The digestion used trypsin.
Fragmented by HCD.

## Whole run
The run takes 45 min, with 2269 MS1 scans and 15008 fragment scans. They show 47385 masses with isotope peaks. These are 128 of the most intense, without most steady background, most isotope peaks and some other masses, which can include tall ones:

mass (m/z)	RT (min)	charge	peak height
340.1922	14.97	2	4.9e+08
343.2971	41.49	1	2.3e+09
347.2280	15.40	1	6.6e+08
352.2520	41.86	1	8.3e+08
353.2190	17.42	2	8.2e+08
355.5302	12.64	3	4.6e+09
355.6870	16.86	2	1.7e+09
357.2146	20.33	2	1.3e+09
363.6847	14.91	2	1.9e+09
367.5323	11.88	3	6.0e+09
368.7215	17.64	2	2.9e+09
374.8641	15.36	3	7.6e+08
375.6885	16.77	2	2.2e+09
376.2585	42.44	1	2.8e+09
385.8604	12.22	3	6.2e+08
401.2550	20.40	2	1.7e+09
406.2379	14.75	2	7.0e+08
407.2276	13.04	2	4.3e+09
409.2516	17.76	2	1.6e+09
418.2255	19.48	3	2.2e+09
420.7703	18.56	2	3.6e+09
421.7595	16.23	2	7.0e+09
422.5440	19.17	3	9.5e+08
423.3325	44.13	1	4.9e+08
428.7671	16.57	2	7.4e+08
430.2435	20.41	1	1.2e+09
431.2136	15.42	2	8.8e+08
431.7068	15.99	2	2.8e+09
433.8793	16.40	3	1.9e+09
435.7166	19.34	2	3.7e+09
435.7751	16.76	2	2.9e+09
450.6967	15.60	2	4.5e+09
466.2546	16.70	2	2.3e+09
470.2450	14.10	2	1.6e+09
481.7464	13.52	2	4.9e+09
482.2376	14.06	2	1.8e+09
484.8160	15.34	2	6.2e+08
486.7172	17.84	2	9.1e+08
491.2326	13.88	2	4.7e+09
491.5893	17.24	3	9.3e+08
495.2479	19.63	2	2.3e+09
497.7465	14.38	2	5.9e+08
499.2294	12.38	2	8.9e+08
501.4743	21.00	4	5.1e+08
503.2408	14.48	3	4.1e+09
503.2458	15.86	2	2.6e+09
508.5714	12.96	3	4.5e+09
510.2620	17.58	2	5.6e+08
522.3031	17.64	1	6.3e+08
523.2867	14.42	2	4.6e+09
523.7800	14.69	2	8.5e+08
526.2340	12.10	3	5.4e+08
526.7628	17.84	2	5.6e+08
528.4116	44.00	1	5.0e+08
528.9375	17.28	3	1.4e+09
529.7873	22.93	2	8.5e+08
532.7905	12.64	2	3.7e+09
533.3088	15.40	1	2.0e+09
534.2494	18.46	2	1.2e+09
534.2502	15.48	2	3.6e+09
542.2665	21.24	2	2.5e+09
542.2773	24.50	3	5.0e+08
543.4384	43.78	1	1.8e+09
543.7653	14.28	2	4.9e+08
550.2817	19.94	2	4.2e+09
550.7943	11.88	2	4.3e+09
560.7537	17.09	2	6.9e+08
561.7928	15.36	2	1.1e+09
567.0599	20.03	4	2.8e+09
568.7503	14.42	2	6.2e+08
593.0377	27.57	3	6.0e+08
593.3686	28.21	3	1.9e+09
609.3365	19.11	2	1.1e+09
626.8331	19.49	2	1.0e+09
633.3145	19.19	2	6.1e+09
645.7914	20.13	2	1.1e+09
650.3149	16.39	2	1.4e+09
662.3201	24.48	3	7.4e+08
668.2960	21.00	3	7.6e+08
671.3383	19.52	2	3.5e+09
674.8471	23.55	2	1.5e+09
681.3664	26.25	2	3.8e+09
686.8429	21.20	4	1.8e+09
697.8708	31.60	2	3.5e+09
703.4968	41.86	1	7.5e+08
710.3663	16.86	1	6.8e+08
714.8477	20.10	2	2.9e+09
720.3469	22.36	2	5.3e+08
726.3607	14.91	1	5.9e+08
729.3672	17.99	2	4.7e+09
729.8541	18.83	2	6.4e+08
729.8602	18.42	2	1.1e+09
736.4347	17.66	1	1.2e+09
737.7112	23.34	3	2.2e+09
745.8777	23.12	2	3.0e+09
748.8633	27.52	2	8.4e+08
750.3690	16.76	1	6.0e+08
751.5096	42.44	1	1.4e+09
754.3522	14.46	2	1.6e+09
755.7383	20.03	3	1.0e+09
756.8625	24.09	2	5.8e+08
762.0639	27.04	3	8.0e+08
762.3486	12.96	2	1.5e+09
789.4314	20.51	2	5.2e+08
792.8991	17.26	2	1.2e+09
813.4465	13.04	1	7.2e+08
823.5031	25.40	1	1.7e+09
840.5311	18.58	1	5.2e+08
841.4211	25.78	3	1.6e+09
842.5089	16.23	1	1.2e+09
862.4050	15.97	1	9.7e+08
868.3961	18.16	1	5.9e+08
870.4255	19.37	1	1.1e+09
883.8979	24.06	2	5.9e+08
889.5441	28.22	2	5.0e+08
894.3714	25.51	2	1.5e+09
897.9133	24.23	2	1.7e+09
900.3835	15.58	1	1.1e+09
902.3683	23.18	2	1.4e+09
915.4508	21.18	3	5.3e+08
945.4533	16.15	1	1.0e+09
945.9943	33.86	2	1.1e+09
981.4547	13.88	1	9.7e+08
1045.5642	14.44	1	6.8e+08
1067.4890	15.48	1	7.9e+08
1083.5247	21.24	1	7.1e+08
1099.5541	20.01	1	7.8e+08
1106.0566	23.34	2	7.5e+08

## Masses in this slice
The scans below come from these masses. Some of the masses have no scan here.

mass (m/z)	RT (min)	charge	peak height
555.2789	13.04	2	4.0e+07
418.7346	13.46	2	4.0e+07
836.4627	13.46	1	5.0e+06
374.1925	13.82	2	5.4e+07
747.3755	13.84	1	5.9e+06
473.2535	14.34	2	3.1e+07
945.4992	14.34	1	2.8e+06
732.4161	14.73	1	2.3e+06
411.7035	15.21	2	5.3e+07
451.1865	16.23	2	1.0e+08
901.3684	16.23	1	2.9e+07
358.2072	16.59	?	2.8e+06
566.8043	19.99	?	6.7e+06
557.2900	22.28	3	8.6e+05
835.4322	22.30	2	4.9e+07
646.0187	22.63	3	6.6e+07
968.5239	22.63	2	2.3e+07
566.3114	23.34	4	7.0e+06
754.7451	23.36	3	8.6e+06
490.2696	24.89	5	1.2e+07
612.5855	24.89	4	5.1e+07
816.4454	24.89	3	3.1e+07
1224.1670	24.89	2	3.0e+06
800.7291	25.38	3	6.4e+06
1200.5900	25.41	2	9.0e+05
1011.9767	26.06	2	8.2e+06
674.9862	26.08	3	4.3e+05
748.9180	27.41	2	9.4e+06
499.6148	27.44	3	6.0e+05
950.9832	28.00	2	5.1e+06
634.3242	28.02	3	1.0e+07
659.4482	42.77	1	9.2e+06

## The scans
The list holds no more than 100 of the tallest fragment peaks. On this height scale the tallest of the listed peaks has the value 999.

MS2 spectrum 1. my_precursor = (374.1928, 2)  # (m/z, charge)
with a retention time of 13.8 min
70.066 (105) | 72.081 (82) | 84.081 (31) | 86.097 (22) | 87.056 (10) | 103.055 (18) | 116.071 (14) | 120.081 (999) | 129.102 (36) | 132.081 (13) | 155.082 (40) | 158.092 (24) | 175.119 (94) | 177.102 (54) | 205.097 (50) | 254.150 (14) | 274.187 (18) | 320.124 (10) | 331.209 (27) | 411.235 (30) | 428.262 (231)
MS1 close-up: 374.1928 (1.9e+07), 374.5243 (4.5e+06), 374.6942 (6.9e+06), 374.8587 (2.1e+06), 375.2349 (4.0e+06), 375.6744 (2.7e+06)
Assignments: P immonium 70.066, V immonium 72.081, F immonium 120.081, internal PG 155.082, y1-17 158.092, y1 175.119, a2 177.102, b2 205.097, internal PGV 254.150, y2 274.187, b3 320.124, y3 331.209, y4-17 411.235, y4 428.262
Sequence: FGDPGVR [0.99]

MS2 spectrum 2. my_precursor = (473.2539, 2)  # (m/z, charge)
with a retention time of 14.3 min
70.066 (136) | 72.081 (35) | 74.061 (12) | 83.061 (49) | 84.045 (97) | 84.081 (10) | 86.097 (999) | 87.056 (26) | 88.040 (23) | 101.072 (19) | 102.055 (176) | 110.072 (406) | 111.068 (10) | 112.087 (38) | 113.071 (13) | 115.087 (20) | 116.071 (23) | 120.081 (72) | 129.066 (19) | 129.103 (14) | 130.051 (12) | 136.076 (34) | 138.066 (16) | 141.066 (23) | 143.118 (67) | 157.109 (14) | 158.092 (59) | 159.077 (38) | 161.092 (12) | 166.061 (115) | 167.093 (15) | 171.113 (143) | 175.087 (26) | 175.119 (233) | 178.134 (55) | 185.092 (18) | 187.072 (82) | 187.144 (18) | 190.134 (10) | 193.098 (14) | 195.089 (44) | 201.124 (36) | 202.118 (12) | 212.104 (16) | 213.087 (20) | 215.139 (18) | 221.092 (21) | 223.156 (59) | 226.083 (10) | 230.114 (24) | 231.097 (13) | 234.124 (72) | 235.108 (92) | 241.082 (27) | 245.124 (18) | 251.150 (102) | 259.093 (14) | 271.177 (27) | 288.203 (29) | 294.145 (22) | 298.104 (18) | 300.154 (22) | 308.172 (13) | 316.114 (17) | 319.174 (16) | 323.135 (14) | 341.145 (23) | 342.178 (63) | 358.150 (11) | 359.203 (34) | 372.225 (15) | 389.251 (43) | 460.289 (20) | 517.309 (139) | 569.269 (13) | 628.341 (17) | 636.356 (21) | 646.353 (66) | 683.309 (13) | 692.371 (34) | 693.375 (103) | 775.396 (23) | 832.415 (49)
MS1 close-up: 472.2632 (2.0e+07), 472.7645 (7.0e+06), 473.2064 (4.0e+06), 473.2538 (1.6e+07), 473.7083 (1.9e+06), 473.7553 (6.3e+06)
Assignments: T immonium 74.061, E-18 immonium 84.045, L/I immonium 86.097, internal GA-28 101.072, E immonium 102.055, R-17 immonium 112.087, internal GA 129.066, a2 143.118, y1-18 157.109, y1-17 158.092, internal GE-28 159.077, b2 171.113, y1 175.119, internal GE 187.072, internal TL-28 187.144, internal GAT-18 212.104, internal TL 215.139, internal GAT 230.114, internal EE-28 231.097, internal EE-18 241.082, internal EE 259.093, y2-17 271.177, y2 288.203, internal GEE-18 298.104, b3 300.154, internal GEE 316.114, y3-17 372.225, y3 389.251, y4 460.289, y5 517.309, y6-18 628.341, y6 646.353, y7 775.396, y8 832.415
Sequence: LGEEGATLR [0.99]

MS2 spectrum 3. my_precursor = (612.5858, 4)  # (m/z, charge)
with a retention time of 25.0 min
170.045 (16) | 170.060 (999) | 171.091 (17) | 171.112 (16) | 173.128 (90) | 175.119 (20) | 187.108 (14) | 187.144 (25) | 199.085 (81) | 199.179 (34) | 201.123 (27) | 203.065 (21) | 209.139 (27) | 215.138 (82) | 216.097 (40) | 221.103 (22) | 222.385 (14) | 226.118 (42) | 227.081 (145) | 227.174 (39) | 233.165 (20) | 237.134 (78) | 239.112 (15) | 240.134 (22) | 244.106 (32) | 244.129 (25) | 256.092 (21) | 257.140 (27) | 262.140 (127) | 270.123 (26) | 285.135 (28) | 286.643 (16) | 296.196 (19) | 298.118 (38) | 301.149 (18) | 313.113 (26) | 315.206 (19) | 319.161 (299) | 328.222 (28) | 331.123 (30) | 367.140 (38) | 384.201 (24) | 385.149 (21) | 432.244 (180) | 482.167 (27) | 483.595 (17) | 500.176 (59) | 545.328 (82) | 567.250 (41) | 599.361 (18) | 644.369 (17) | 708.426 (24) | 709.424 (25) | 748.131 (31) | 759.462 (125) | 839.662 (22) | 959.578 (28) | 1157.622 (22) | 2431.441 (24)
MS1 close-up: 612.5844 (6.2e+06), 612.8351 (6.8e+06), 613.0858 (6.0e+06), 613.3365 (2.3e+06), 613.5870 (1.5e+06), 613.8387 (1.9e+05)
Assignments: internal GAS 216.097, b2 244.106, y2-18 244.129, y2 262.140, y3-18 301.149, y3 319.161, internal TLL 328.222, internal GASD 331.123, internal VHF 384.201, y4 432.244, y5 545.328, y17(3+) 644.369, y7 759.462, y9 959.578
Sequence: WGASDVHFVRPVHTVTLLLGDK [0.90]

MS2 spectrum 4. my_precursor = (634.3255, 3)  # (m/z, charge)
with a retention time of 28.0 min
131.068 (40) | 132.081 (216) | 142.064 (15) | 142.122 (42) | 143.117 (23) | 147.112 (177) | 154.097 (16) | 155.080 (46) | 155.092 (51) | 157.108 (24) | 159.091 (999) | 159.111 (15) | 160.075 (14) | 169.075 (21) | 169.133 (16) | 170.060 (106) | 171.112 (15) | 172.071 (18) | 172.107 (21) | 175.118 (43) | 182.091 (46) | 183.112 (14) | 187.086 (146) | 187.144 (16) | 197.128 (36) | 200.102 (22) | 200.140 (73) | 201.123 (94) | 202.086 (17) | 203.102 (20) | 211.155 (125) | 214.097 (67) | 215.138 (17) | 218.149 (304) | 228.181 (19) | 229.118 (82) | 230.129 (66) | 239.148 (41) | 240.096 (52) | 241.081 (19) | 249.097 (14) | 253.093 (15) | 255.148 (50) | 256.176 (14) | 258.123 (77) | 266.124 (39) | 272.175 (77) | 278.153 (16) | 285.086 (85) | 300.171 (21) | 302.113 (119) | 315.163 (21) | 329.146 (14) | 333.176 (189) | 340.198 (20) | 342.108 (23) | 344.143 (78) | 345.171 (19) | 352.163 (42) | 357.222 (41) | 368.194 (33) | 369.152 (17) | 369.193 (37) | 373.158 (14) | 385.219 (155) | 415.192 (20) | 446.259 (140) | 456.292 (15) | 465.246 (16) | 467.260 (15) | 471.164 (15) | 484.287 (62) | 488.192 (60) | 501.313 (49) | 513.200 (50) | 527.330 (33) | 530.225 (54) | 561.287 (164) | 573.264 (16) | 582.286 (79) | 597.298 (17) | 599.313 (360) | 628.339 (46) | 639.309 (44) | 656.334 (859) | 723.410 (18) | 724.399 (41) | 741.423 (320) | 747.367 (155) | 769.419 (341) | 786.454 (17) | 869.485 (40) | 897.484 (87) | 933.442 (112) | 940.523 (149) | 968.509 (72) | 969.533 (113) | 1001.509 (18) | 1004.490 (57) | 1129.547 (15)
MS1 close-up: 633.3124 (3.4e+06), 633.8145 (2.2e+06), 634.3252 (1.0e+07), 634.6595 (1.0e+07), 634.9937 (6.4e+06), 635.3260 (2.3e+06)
Assignments: internal GI-28 143.117, y1 147.112, W immonium 159.091, internal GI 171.112, internal QA-28 172.107, internal QA 200.102, y2-18 200.140, y2-17 201.123, y2 218.149, a2 228.181, internal VE 229.118, internal AW-28 230.129, b2-17 239.148, b2 256.176, internal AW 258.123, internal WD 302.113, y3-18 315.163, y3 333.176, internal EVD 344.143, a3 357.222, b3-17 368.194, b3 385.219, y4 446.259, a4 456.292, b4-17 467.260, b4 484.287, internal WWD 488.192, internal WDLD 530.225, y5 561.287, b5-17 582.286, b5 599.313, a6 628.339, b6-17 639.309, b6 656.334, a7 741.423, y6 747.367, b7 769.419, a8 869.485, b8 897.484, y7 933.442, a9 940.523, b9 968.509, y8 1004.490
Sequence: RVEVDGIQAWWDLDAK [0.99]

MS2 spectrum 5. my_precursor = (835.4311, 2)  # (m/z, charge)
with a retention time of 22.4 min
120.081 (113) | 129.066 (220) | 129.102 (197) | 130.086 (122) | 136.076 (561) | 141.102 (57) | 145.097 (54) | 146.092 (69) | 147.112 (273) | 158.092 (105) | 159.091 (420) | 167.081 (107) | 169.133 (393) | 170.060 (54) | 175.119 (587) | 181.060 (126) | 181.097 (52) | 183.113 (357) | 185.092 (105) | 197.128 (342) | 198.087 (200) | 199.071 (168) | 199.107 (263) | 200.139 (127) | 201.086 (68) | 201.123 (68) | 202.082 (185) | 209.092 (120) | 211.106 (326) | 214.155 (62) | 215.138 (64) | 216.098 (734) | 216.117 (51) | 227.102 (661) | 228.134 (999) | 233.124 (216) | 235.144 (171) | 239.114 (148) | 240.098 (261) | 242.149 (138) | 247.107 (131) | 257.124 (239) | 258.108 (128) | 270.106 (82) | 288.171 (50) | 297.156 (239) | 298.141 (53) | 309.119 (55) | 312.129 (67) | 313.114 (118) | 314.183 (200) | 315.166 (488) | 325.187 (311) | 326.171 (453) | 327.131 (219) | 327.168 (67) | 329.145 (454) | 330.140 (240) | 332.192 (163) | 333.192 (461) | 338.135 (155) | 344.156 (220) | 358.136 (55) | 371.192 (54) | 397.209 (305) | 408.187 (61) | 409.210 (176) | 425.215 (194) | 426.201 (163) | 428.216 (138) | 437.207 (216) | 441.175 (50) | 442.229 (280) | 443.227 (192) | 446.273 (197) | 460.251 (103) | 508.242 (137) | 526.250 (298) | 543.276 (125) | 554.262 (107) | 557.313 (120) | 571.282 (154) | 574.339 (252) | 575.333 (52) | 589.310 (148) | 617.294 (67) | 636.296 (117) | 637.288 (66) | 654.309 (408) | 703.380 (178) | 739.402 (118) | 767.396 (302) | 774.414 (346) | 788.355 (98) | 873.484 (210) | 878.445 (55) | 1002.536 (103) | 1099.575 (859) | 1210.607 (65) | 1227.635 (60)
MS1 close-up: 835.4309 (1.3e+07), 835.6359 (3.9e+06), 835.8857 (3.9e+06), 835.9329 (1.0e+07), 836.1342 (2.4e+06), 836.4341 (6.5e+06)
Assignments: y1-18 129.102, y1-17 130.086, y1 147.112, W immonium 159.091, a2 200.139, b2-17 211.106, b2 228.134, b3-18 297.156, b3-17 298.141, internal NSQ-18 312.129, b3 315.166, internal PEV 326.171, internal AEQ 329.145, internal NSQ 330.140, y2 333.192, internal SQQ 344.156, internal EQL 371.192, internal PEVA 397.209, b4-18 425.215, b4-17 426.201, internal VAEQ 428.216, internal AEQL 442.229, b4 443.227, y3 446.273, internal PEVAE 526.250, b5-17 554.262, y4-17 557.313, b5 571.282, y4 574.339, internal PEVAEQ 654.309, y5 703.380, y6 774.414, y7 873.484, b8-18 878.445, y8 1002.536, y9 1099.575, y10-17 1210.607, y10 1227.635
Sequence: LNSQQPEVAEQLWK [0.99]

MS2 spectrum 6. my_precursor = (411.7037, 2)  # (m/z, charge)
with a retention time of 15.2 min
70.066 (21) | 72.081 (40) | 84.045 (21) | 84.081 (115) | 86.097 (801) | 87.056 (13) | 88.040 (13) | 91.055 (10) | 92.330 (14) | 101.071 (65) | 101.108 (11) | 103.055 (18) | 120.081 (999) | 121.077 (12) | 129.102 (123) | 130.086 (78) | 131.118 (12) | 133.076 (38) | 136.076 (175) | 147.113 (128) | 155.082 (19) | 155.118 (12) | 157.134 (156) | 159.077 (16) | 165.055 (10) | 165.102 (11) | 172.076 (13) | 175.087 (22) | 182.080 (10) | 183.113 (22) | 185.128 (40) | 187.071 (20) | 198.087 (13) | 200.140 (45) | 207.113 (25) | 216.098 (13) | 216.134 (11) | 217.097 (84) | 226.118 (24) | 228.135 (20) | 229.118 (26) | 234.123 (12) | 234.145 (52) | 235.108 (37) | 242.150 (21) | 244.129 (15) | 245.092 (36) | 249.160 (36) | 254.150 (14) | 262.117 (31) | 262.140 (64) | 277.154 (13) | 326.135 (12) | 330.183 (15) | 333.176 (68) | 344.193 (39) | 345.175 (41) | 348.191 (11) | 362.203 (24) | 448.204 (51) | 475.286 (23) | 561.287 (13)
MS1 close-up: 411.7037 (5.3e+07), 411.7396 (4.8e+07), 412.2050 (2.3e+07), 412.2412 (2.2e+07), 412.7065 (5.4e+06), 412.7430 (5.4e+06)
Assignments: K-17 immonium 84.081, L/I immonium 86.097, N immonium 87.056, D immonium 88.040, K immonium 101.108, F immonium 120.081, y1-18 129.102, y1-17 130.086, y1 147.113, internal DA-28 159.077, internal DA 187.071, internal NI-28 200.140, internal NI 228.135, internal ID 229.118, a2 234.123, y2-18 244.129, b2-17 245.092, b2 262.117, y2 262.140, y3 333.176, y4 448.204, y5 561.287
Sequence: FNIDADK [0.99]

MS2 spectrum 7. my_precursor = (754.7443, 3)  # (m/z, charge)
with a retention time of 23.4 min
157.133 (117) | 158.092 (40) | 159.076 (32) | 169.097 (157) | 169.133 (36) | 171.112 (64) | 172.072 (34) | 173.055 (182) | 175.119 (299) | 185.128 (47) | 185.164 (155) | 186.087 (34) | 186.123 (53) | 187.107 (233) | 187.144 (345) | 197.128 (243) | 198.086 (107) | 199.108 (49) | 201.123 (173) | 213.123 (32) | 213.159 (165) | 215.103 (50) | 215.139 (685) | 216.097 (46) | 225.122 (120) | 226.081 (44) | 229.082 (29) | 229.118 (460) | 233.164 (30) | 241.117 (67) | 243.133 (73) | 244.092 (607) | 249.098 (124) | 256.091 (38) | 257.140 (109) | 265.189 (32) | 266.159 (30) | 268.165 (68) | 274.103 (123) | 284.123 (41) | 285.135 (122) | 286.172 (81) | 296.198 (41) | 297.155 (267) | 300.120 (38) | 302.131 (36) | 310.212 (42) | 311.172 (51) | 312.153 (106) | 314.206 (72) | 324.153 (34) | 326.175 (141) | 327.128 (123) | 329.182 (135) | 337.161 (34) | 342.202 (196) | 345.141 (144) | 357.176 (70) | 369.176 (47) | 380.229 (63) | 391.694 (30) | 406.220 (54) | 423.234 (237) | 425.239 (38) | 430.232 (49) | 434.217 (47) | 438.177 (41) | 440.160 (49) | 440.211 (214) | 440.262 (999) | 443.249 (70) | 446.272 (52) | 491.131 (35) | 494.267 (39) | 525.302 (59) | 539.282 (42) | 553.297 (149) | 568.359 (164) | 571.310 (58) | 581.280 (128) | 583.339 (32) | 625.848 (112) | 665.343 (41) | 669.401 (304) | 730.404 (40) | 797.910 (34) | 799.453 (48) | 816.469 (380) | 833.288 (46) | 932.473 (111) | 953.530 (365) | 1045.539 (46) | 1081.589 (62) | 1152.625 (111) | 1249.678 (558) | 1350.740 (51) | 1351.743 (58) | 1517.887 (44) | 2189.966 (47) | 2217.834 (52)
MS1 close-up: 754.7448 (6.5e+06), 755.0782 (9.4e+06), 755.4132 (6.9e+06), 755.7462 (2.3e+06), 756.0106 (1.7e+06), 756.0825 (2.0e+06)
Assignments: internal AL-28 157.133, y1-17 158.092, internal PA 169.097, internal TP-28 171.112, b2 173.055, y1 175.119, internal AL 185.128, internal LV-28 185.164, internal LT-28 187.144, internal LT-18 197.128, internal TP 199.108, internal VE-28 201.123, internal LV 213.159, internal LT 215.139, a3 216.097, internal EL-18 225.122, b3-18 226.081, internal VE 229.118, internal EL 243.133, b3 244.092, internal HF-28 257.140, internal HF 285.135, internal TLV-18 296.198, internal PAQ 297.155, internal TLV 314.206, a4 329.182, internal AQH 337.161, internal LVE 342.202, b4 357.176, y4-17 423.234, internal PAQH 434.217, b5-18 440.211, y4 440.262, internal TLVE 443.249, b6-18 553.297, y5 568.359, b6 571.310, internal PAQHF 581.280, y6 669.401, y7-17 799.453, y7 816.469, y8 953.530, y9 1081.589, y10 1152.625, y11 1249.678, y12 1350.740, y12+i 1351.743
Sequence: GDALTLVELTPAQHFTKPPAR [0.99]

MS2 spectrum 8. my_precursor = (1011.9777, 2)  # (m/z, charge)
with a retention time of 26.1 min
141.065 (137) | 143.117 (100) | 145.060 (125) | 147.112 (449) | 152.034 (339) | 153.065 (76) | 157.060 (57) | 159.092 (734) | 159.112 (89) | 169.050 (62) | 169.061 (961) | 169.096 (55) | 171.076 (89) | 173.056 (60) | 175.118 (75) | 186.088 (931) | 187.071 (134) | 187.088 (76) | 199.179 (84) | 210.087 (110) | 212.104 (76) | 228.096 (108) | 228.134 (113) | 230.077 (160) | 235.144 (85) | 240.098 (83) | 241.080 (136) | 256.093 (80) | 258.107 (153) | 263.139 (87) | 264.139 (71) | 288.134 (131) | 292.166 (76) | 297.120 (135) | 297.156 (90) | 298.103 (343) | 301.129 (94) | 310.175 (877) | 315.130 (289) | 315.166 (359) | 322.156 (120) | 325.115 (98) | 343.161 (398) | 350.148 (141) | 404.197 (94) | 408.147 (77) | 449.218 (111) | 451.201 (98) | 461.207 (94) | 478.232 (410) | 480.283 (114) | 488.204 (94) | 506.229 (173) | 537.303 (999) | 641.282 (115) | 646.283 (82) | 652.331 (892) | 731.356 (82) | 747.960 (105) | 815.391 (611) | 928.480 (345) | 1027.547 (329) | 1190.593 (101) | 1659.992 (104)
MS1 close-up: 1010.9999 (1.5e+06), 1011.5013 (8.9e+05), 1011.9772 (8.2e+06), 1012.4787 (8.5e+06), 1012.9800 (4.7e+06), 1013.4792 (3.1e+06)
Assignments: internal GS 145.060, y1 147.112, W immonium 159.092, b2-17 169.061, internal N[Deamidated]G 173.056, b2 186.088, internal EG 187.071, internal GGI 228.134, internal N[Deamidated]GG 230.077, internal YV-28 235.144, internal QE-18 240.098, internal QE 258.107, internal YV 263.139, internal TW 288.134, y2-18 292.166, b3-18 297.120, b3-17 298.103, y2 310.175, b3 315.130, internal WY-28 322.156, internal N[Deamidated]GGI 343.161, internal WY 350.148, internal WYV 449.218, internal TWY 451.201, y4 480.283, y5 537.303, y6 652.331, y7 815.391, y8 928.480, y9 1027.547
Sequence: GQEGSSTWYVIYN[Deamidated]GGIYK [0.99]

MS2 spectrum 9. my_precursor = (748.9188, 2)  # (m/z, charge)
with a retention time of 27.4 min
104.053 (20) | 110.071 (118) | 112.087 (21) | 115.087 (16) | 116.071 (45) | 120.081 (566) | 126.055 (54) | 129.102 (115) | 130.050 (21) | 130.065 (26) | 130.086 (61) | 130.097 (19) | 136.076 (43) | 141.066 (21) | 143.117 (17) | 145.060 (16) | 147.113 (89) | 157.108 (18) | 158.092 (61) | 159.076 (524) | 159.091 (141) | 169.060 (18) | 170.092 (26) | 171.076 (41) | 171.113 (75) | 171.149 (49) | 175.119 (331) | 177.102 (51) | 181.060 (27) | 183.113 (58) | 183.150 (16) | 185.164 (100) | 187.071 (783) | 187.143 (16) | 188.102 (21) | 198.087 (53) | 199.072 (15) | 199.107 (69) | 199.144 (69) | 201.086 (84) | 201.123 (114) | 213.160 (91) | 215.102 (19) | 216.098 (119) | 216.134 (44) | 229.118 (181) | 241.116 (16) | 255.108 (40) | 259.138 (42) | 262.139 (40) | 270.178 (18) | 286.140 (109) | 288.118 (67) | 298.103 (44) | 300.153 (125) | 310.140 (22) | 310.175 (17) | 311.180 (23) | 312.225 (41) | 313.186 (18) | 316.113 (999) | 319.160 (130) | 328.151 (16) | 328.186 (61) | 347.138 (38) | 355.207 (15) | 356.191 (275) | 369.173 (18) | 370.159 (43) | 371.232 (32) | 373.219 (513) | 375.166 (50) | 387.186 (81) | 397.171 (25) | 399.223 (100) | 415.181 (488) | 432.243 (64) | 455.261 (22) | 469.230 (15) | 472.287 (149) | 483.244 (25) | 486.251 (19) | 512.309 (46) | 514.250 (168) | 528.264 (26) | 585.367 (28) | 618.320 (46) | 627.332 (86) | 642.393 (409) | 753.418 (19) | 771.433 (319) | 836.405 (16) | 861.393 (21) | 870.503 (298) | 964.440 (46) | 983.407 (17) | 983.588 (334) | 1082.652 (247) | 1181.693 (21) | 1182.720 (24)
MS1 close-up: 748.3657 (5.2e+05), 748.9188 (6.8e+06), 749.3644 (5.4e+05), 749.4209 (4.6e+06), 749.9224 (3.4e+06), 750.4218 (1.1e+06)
Assignments: R-17 immonium 112.087, internal GL-28 143.117, y1-18 157.108, y1-17 158.092, a2 159.076, b2-18 169.060, internal GL 171.113, internal VV-28 171.149, y1 175.119, internal VL-28 185.164, b2 187.071, internal PT 199.107, internal VV 199.144, internal AE 201.086, internal EV-28 201.123, internal VL 213.160, internal EV 229.118, y2-17 259.138, internal GLV 270.178, internal VEG 286.140, a3 288.118, b3-18 298.103, internal AEV 300.153, internal EVV-18 310.175, internal VVL 312.225, b3 316.113, internal EVV 328.186, y3-18 355.207, y3-17 356.191, y3 373.219, a4 387.186, b4-18 397.171, internal AEVV 399.223, b4 415.181, y4-17 455.261, y4 472.287, b5 514.250, y5 585.367, b6 627.332, y6 642.393, y7-18 753.418, y7 771.433, y8 870.503, y9 983.588, y10 1082.652
Sequence: DAEVVLVEGLVPTR [0.99]

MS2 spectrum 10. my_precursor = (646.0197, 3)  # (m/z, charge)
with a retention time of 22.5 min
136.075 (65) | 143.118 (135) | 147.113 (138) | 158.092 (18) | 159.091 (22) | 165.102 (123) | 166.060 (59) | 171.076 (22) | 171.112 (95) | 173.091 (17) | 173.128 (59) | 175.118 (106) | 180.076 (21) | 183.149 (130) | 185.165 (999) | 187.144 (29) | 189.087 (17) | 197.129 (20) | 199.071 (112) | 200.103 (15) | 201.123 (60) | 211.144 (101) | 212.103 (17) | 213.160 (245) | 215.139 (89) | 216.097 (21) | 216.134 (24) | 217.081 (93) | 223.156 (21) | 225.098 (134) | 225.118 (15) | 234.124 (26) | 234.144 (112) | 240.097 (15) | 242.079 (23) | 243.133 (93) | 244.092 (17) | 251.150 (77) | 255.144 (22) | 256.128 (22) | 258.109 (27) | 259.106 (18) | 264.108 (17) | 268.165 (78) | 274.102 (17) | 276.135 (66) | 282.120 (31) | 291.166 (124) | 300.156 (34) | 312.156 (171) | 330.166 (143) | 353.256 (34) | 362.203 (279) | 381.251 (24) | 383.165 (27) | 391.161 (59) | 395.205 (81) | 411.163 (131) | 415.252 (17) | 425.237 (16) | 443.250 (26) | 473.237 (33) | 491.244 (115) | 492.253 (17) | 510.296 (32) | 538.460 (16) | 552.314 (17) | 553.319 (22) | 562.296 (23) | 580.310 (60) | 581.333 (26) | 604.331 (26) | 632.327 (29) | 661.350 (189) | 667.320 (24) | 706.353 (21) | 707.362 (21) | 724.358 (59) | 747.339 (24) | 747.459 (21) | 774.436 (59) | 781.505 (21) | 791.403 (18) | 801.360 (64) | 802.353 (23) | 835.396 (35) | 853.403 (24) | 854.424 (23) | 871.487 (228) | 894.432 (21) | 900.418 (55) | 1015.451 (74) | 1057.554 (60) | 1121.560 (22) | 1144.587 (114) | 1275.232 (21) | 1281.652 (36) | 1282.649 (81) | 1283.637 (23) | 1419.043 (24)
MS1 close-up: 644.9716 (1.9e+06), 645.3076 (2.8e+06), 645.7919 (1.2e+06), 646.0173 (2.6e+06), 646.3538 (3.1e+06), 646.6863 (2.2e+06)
Assignments: internal LG-28 143.118, y1 147.113, internal LG 171.112, y4-17(2+) 173.091, internal SL-28 173.128, internal PL-28 183.149, a2 185.165, internal ES-28 189.087, internal ES-18 199.071, internal SL 201.123, internal PL 211.144, b2 213.160, internal IE-28 215.139, internal AGS 216.097, y2-18 216.134, internal ES 217.081, internal IH-28 223.156, internal HS 225.098, y2 234.144, internal EAG-18 240.097, internal IE 243.133, internal IH 251.150, internal EAG 258.109, internal HSG-18 264.108, internal PLG 268.165, internal SGE 274.102, internal HSG 282.120, y3 291.166, internal GLE 300.156, internal IES-18 312.156, internal IES 330.166, y4 362.203, internal PLGL 381.251, internal IHSG 395.205, internal HSGE 411.163, internal IESL 443.250, y5-18 473.237, y5 491.244, y10-17(2+) 492.253, internal PLGLE 510.296, internal PLGLEA 581.333, y6 604.331, y13-18(2+) 632.327, y7 661.350, y8 774.436, y9 871.487, y11 1057.554, y12 1144.587, y13 1281.652
Sequence: VIESLIHSGEPLGLEAGSK [0.99]

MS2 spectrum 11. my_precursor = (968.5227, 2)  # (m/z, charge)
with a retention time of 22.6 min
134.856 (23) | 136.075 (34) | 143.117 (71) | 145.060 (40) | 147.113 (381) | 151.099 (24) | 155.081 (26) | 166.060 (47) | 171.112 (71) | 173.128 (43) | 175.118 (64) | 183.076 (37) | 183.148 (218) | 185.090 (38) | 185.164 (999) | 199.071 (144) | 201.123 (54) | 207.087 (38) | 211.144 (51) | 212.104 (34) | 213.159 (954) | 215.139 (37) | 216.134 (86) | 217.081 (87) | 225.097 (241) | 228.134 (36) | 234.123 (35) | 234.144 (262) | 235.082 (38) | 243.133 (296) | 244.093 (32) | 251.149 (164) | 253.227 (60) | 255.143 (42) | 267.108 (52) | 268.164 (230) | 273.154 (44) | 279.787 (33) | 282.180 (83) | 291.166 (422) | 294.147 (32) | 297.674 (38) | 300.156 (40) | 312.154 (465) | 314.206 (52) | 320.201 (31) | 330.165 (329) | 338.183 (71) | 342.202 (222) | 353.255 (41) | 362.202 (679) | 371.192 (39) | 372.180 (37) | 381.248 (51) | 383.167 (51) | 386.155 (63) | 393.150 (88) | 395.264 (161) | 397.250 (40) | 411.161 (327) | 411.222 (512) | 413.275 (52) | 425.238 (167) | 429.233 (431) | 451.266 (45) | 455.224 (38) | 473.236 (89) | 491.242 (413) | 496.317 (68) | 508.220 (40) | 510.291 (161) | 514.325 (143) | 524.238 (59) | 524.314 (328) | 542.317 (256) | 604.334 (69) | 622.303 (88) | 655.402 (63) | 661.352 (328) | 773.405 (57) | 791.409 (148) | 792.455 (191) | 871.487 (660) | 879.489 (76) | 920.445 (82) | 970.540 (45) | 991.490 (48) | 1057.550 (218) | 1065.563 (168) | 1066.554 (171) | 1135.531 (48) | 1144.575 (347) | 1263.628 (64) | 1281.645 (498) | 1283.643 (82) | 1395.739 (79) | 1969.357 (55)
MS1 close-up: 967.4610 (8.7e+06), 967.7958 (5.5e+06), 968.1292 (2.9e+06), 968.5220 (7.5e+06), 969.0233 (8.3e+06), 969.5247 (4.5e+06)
Same neutral mass as scan 10, in a different charge state and at about the same time. Shared peaks include that scan's y4, y5, y6, y7, y9, y11, y12 and y13.
Assignments: internal LG-28 143.117, internal SG 145.060, y1 147.113, internal LG 171.112, internal SL-28 173.128, internal PL-28 183.148, a2 185.164, internal ES-18 199.071, internal SL 201.123, internal HS-18 207.087, internal PL 211.144, b2 213.159, internal IE-28 215.139, y2-18 216.134, internal ES 217.081, internal HS 225.097, y2 234.144, internal IE 243.133, internal IH 251.149, internal PLG 268.164, y3-18 273.154, y3 291.166, internal GLE 300.156, internal IES-18 312.154, a3 314.206, internal IES 330.165, internal IHS 338.183, b3 342.202, y4 362.202, internal GLEA 371.192, internal PLGL 381.248, internal HSGE 411.161, b4-18 411.222, b4 429.233, internal SLIH 451.266, y5-18 473.236, y5 491.242, internal PLGLE 510.291, a5 514.325, b5 542.317, y6 604.334, b6 655.402, y7 661.352, b7 792.455, y9 871.487, b8 879.489, y11 1057.550, b10 1065.563, y12 1144.575, y13-18 1263.628, y13 1281.645
Sequence: VIESLIHSGEPLGLEAGSK [0.99]

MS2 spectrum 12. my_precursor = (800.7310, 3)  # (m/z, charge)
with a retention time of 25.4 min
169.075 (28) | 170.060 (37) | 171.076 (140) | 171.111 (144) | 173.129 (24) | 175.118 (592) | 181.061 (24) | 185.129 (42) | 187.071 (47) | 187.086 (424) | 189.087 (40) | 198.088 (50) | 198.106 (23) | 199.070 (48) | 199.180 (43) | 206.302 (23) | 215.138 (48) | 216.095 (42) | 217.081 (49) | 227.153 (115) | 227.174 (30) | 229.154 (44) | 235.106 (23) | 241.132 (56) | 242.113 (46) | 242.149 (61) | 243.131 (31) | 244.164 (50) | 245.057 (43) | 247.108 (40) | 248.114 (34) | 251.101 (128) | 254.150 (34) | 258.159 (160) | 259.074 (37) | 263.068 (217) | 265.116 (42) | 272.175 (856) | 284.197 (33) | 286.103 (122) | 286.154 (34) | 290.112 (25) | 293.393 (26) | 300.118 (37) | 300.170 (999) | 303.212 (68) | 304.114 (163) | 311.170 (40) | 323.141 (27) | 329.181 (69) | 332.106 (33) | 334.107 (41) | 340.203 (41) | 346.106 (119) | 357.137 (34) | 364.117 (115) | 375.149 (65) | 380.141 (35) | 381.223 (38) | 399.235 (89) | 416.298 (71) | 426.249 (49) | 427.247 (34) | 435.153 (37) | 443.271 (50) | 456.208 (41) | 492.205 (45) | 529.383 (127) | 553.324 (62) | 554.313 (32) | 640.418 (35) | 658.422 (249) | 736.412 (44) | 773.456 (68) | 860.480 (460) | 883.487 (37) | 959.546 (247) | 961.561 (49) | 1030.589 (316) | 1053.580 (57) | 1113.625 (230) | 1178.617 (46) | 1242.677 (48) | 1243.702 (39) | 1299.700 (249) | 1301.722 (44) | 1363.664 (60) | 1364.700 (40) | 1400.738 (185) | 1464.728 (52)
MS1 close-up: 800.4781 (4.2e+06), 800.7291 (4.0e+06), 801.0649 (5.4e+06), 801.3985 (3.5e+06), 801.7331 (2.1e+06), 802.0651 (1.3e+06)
Assignments: internal ST-18 171.076, internal VA 171.111, y1 175.118, internal GE 187.071, internal ST 189.087, internal TD-18 199.070, internal IL-28 199.180, internal EI-28 215.138, internal TD 217.081, internal IL 227.174, internal EI 243.131, internal YT-18 247.108, internal WV-28 258.159, internal YT 265.116, a2 272.175, internal STD-18 286.103, internal WV 286.154, b2 300.170, y2 303.212, internal STD 304.114, internal SDE 332.106, internal GEM[Oxidation] 334.107, internal ASTD 375.149, internal TDY 380.141, b3-18 381.223, b3 399.235, y3 416.298, internal TGEM[Oxidation] 435.153, y4 529.383, y5-18 640.418, y5 658.422, y6 773.456, y7 860.480, y8 959.546, y9 1030.589, y10-64 1113.625, y12 1363.664, y13-64 1400.738, y13 1464.728
Sequence: LWVASTDYTGEM[Oxidation]AVSDEILKR [0.98]

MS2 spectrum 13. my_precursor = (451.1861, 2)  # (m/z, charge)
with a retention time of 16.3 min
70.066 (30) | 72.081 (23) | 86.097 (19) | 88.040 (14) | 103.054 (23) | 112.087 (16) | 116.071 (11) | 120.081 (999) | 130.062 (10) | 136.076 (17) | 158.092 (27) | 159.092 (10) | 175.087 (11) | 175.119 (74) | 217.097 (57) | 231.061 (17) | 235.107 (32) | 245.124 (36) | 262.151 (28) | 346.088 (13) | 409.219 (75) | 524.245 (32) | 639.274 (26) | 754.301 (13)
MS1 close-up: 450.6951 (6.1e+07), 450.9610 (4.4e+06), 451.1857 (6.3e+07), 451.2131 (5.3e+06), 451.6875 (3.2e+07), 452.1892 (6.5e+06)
Assignments: D immonium 88.040, R-17 immonium 112.087, F immonium 120.081, y1-17 158.092, y1 175.119, internal N[Deamidated]D 231.061, a2 235.107, y2-17 245.124, y2 262.151, internal N[Deamidated]DD 346.088, y3 409.219, y4 524.245, y5 639.274, y6 754.301
Sequence: FN[Deamidated]DDFSR [0.99]

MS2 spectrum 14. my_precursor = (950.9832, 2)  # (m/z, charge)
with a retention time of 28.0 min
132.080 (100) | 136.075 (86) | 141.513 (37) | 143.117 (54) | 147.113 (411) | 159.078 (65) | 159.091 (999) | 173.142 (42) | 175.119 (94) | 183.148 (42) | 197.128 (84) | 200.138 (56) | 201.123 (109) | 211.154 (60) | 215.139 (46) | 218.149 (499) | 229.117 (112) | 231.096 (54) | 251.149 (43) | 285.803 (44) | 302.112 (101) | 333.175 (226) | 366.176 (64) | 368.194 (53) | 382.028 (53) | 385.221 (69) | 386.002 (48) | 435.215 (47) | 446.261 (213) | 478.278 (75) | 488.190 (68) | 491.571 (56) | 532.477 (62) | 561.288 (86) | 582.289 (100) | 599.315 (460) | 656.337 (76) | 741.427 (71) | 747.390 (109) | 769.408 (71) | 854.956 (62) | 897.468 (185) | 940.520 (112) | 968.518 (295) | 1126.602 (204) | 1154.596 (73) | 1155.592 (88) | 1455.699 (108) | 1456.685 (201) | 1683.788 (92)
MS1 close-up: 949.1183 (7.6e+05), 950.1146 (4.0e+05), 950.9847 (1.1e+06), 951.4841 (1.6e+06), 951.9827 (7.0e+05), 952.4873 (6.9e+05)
Same neutral mass as scan 4, in a different charge state and at about the same time. Shared peaks include scan 4's b7, b8, b9, y1, y2, y3, y4 and y5.
Assignments: y1 147.113, W immonium 159.091, y2-18 200.138, y2-17 201.123, y2 218.149, internal VE 229.117, internal WD 302.112, y3 333.175, b3-17 368.194, b3 385.221, y4 446.261, internal WWD 488.190, y5 561.288, b5-17 582.289, b5 599.315, b6 656.337, a7 741.427, b7 769.408, b8 897.468, a9 940.520, b9 968.518, a10 1126.602, b10 1154.596, b10+i 1155.592, b12 1455.699, b14 1683.788
Sequence: RVEVDGIQAWWDLDAK [0.99]

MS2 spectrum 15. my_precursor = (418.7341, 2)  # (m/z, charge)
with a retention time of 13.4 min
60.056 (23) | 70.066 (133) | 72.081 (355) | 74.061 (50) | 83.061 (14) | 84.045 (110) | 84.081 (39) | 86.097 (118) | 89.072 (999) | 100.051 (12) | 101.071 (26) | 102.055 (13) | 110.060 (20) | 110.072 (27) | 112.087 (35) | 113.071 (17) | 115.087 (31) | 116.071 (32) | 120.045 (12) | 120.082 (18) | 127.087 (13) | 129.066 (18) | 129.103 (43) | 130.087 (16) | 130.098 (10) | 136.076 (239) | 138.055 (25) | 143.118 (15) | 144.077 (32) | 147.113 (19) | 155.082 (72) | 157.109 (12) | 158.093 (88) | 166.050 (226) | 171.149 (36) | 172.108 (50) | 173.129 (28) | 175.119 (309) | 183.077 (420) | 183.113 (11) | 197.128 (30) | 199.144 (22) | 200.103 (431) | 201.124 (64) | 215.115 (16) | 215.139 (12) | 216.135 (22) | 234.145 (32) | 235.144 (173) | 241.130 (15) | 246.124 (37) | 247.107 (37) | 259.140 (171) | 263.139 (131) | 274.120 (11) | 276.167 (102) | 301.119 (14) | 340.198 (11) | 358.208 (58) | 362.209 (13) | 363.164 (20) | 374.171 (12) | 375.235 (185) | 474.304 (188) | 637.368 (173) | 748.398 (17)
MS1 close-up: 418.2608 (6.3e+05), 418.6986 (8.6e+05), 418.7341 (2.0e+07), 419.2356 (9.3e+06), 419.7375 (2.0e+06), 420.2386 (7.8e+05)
Assignments: V immonium 72.081, T immonium 74.061, Q-17 immonium 84.045, Q immonium 101.071, R-17 immonium 112.087, Y immonium 136.076, y1-18 157.109, y1-17 158.093, internal VV-28 171.149, a2 172.108, internal VT-28 173.129, y1 175.119, b2-17 183.077, internal VT-18 183.113, internal VV 199.144, b2 200.103, internal VT 201.124, internal YV-28 235.144, y2-17 259.140, internal YV 263.139, y2 276.167, y3-17 358.208, internal YVV 362.209, b3 363.164, y3 375.235, y4 474.304, y5 637.368, y6-17 748.398
Sequence: AQYVVTR [0.99]

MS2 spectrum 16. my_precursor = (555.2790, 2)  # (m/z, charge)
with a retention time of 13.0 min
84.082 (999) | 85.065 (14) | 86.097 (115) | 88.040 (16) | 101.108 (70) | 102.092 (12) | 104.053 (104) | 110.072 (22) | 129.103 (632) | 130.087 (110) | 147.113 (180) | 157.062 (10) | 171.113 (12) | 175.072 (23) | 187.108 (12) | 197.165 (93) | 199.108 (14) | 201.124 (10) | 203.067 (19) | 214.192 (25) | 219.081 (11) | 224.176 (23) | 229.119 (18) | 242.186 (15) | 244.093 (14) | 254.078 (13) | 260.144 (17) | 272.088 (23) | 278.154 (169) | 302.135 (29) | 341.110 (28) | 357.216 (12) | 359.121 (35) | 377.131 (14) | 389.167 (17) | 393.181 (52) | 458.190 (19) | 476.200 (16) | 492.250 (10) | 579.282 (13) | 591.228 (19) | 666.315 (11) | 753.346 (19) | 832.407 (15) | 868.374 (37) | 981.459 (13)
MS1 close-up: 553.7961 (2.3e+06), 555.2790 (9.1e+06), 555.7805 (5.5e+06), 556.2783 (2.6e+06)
Assignments: K-17 immonium 84.082, L/I immonium 86.097, D immonium 88.040, a1 101.108, M immonium 104.053, y1-18 129.103, y1-17 130.087, y1 147.113, y2-17 187.108, a2 214.192, b2-18 224.176, b2 242.186, y5(2+) 260.144, b3 357.216, y6 666.315, y7 753.346, y8 868.374, y9 981.459
Sequence: KLDSM[Oxidation]VSEGK [0.99]

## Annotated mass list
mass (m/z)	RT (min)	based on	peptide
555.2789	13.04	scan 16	KLDSM[Oxidation]VSEGK
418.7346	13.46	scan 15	AQYVVTR
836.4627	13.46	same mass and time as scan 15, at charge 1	AQYVVTR
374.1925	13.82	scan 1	FGDPGVR
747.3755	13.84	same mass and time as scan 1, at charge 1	FGDPGVR
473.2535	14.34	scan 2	LGEEGATLR
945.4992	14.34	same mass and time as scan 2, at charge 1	LGEEGATLR
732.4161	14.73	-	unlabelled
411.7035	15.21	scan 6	FNIDADK
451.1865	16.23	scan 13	FN[Deamidated]DDFSR
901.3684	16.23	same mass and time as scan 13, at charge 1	FN[Deamidated]DDFSR
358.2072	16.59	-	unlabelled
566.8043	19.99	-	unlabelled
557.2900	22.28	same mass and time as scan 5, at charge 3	LNSQQPEVAEQLWK
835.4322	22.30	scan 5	LNSQQPEVAEQLWK
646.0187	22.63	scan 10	VIESLIHSGEPLGLEAGSK
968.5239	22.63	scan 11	VIESLIHSGEPLGLEAGSK
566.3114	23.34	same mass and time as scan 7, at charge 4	GDALTLVELTPAQHFTKPPAR
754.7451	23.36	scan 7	GDALTLVELTPAQHFTKPPAR
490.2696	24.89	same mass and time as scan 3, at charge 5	WGASDVHFVRPVHTVTLLLGDK
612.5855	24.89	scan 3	WGASDVHFVRPVHTVTLLLGDK
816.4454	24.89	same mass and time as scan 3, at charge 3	WGASDVHFVRPVHTVTLLLGDK
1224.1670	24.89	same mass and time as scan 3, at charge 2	WGASDVHFVRPVHTVTLLLGDK
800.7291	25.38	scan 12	LWVASTDYTGEM[Oxidation]AVSDEILKR
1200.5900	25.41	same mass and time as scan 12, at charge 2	LWVASTDYTGEM[Oxidation]AVSDEILKR
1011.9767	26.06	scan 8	GQEGSSTWYVIYN[Deamidated]GGIYK
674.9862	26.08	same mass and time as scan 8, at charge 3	GQEGSSTWYVIYN[Deamidated]GGIYK
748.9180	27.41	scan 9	DAEVVLVEGLVPTR
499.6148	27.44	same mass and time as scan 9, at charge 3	DAEVVLVEGLVPTR
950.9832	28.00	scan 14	RVEVDGIQAWWDLDAK
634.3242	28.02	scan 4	RVEVDGIQAWWDLDAK
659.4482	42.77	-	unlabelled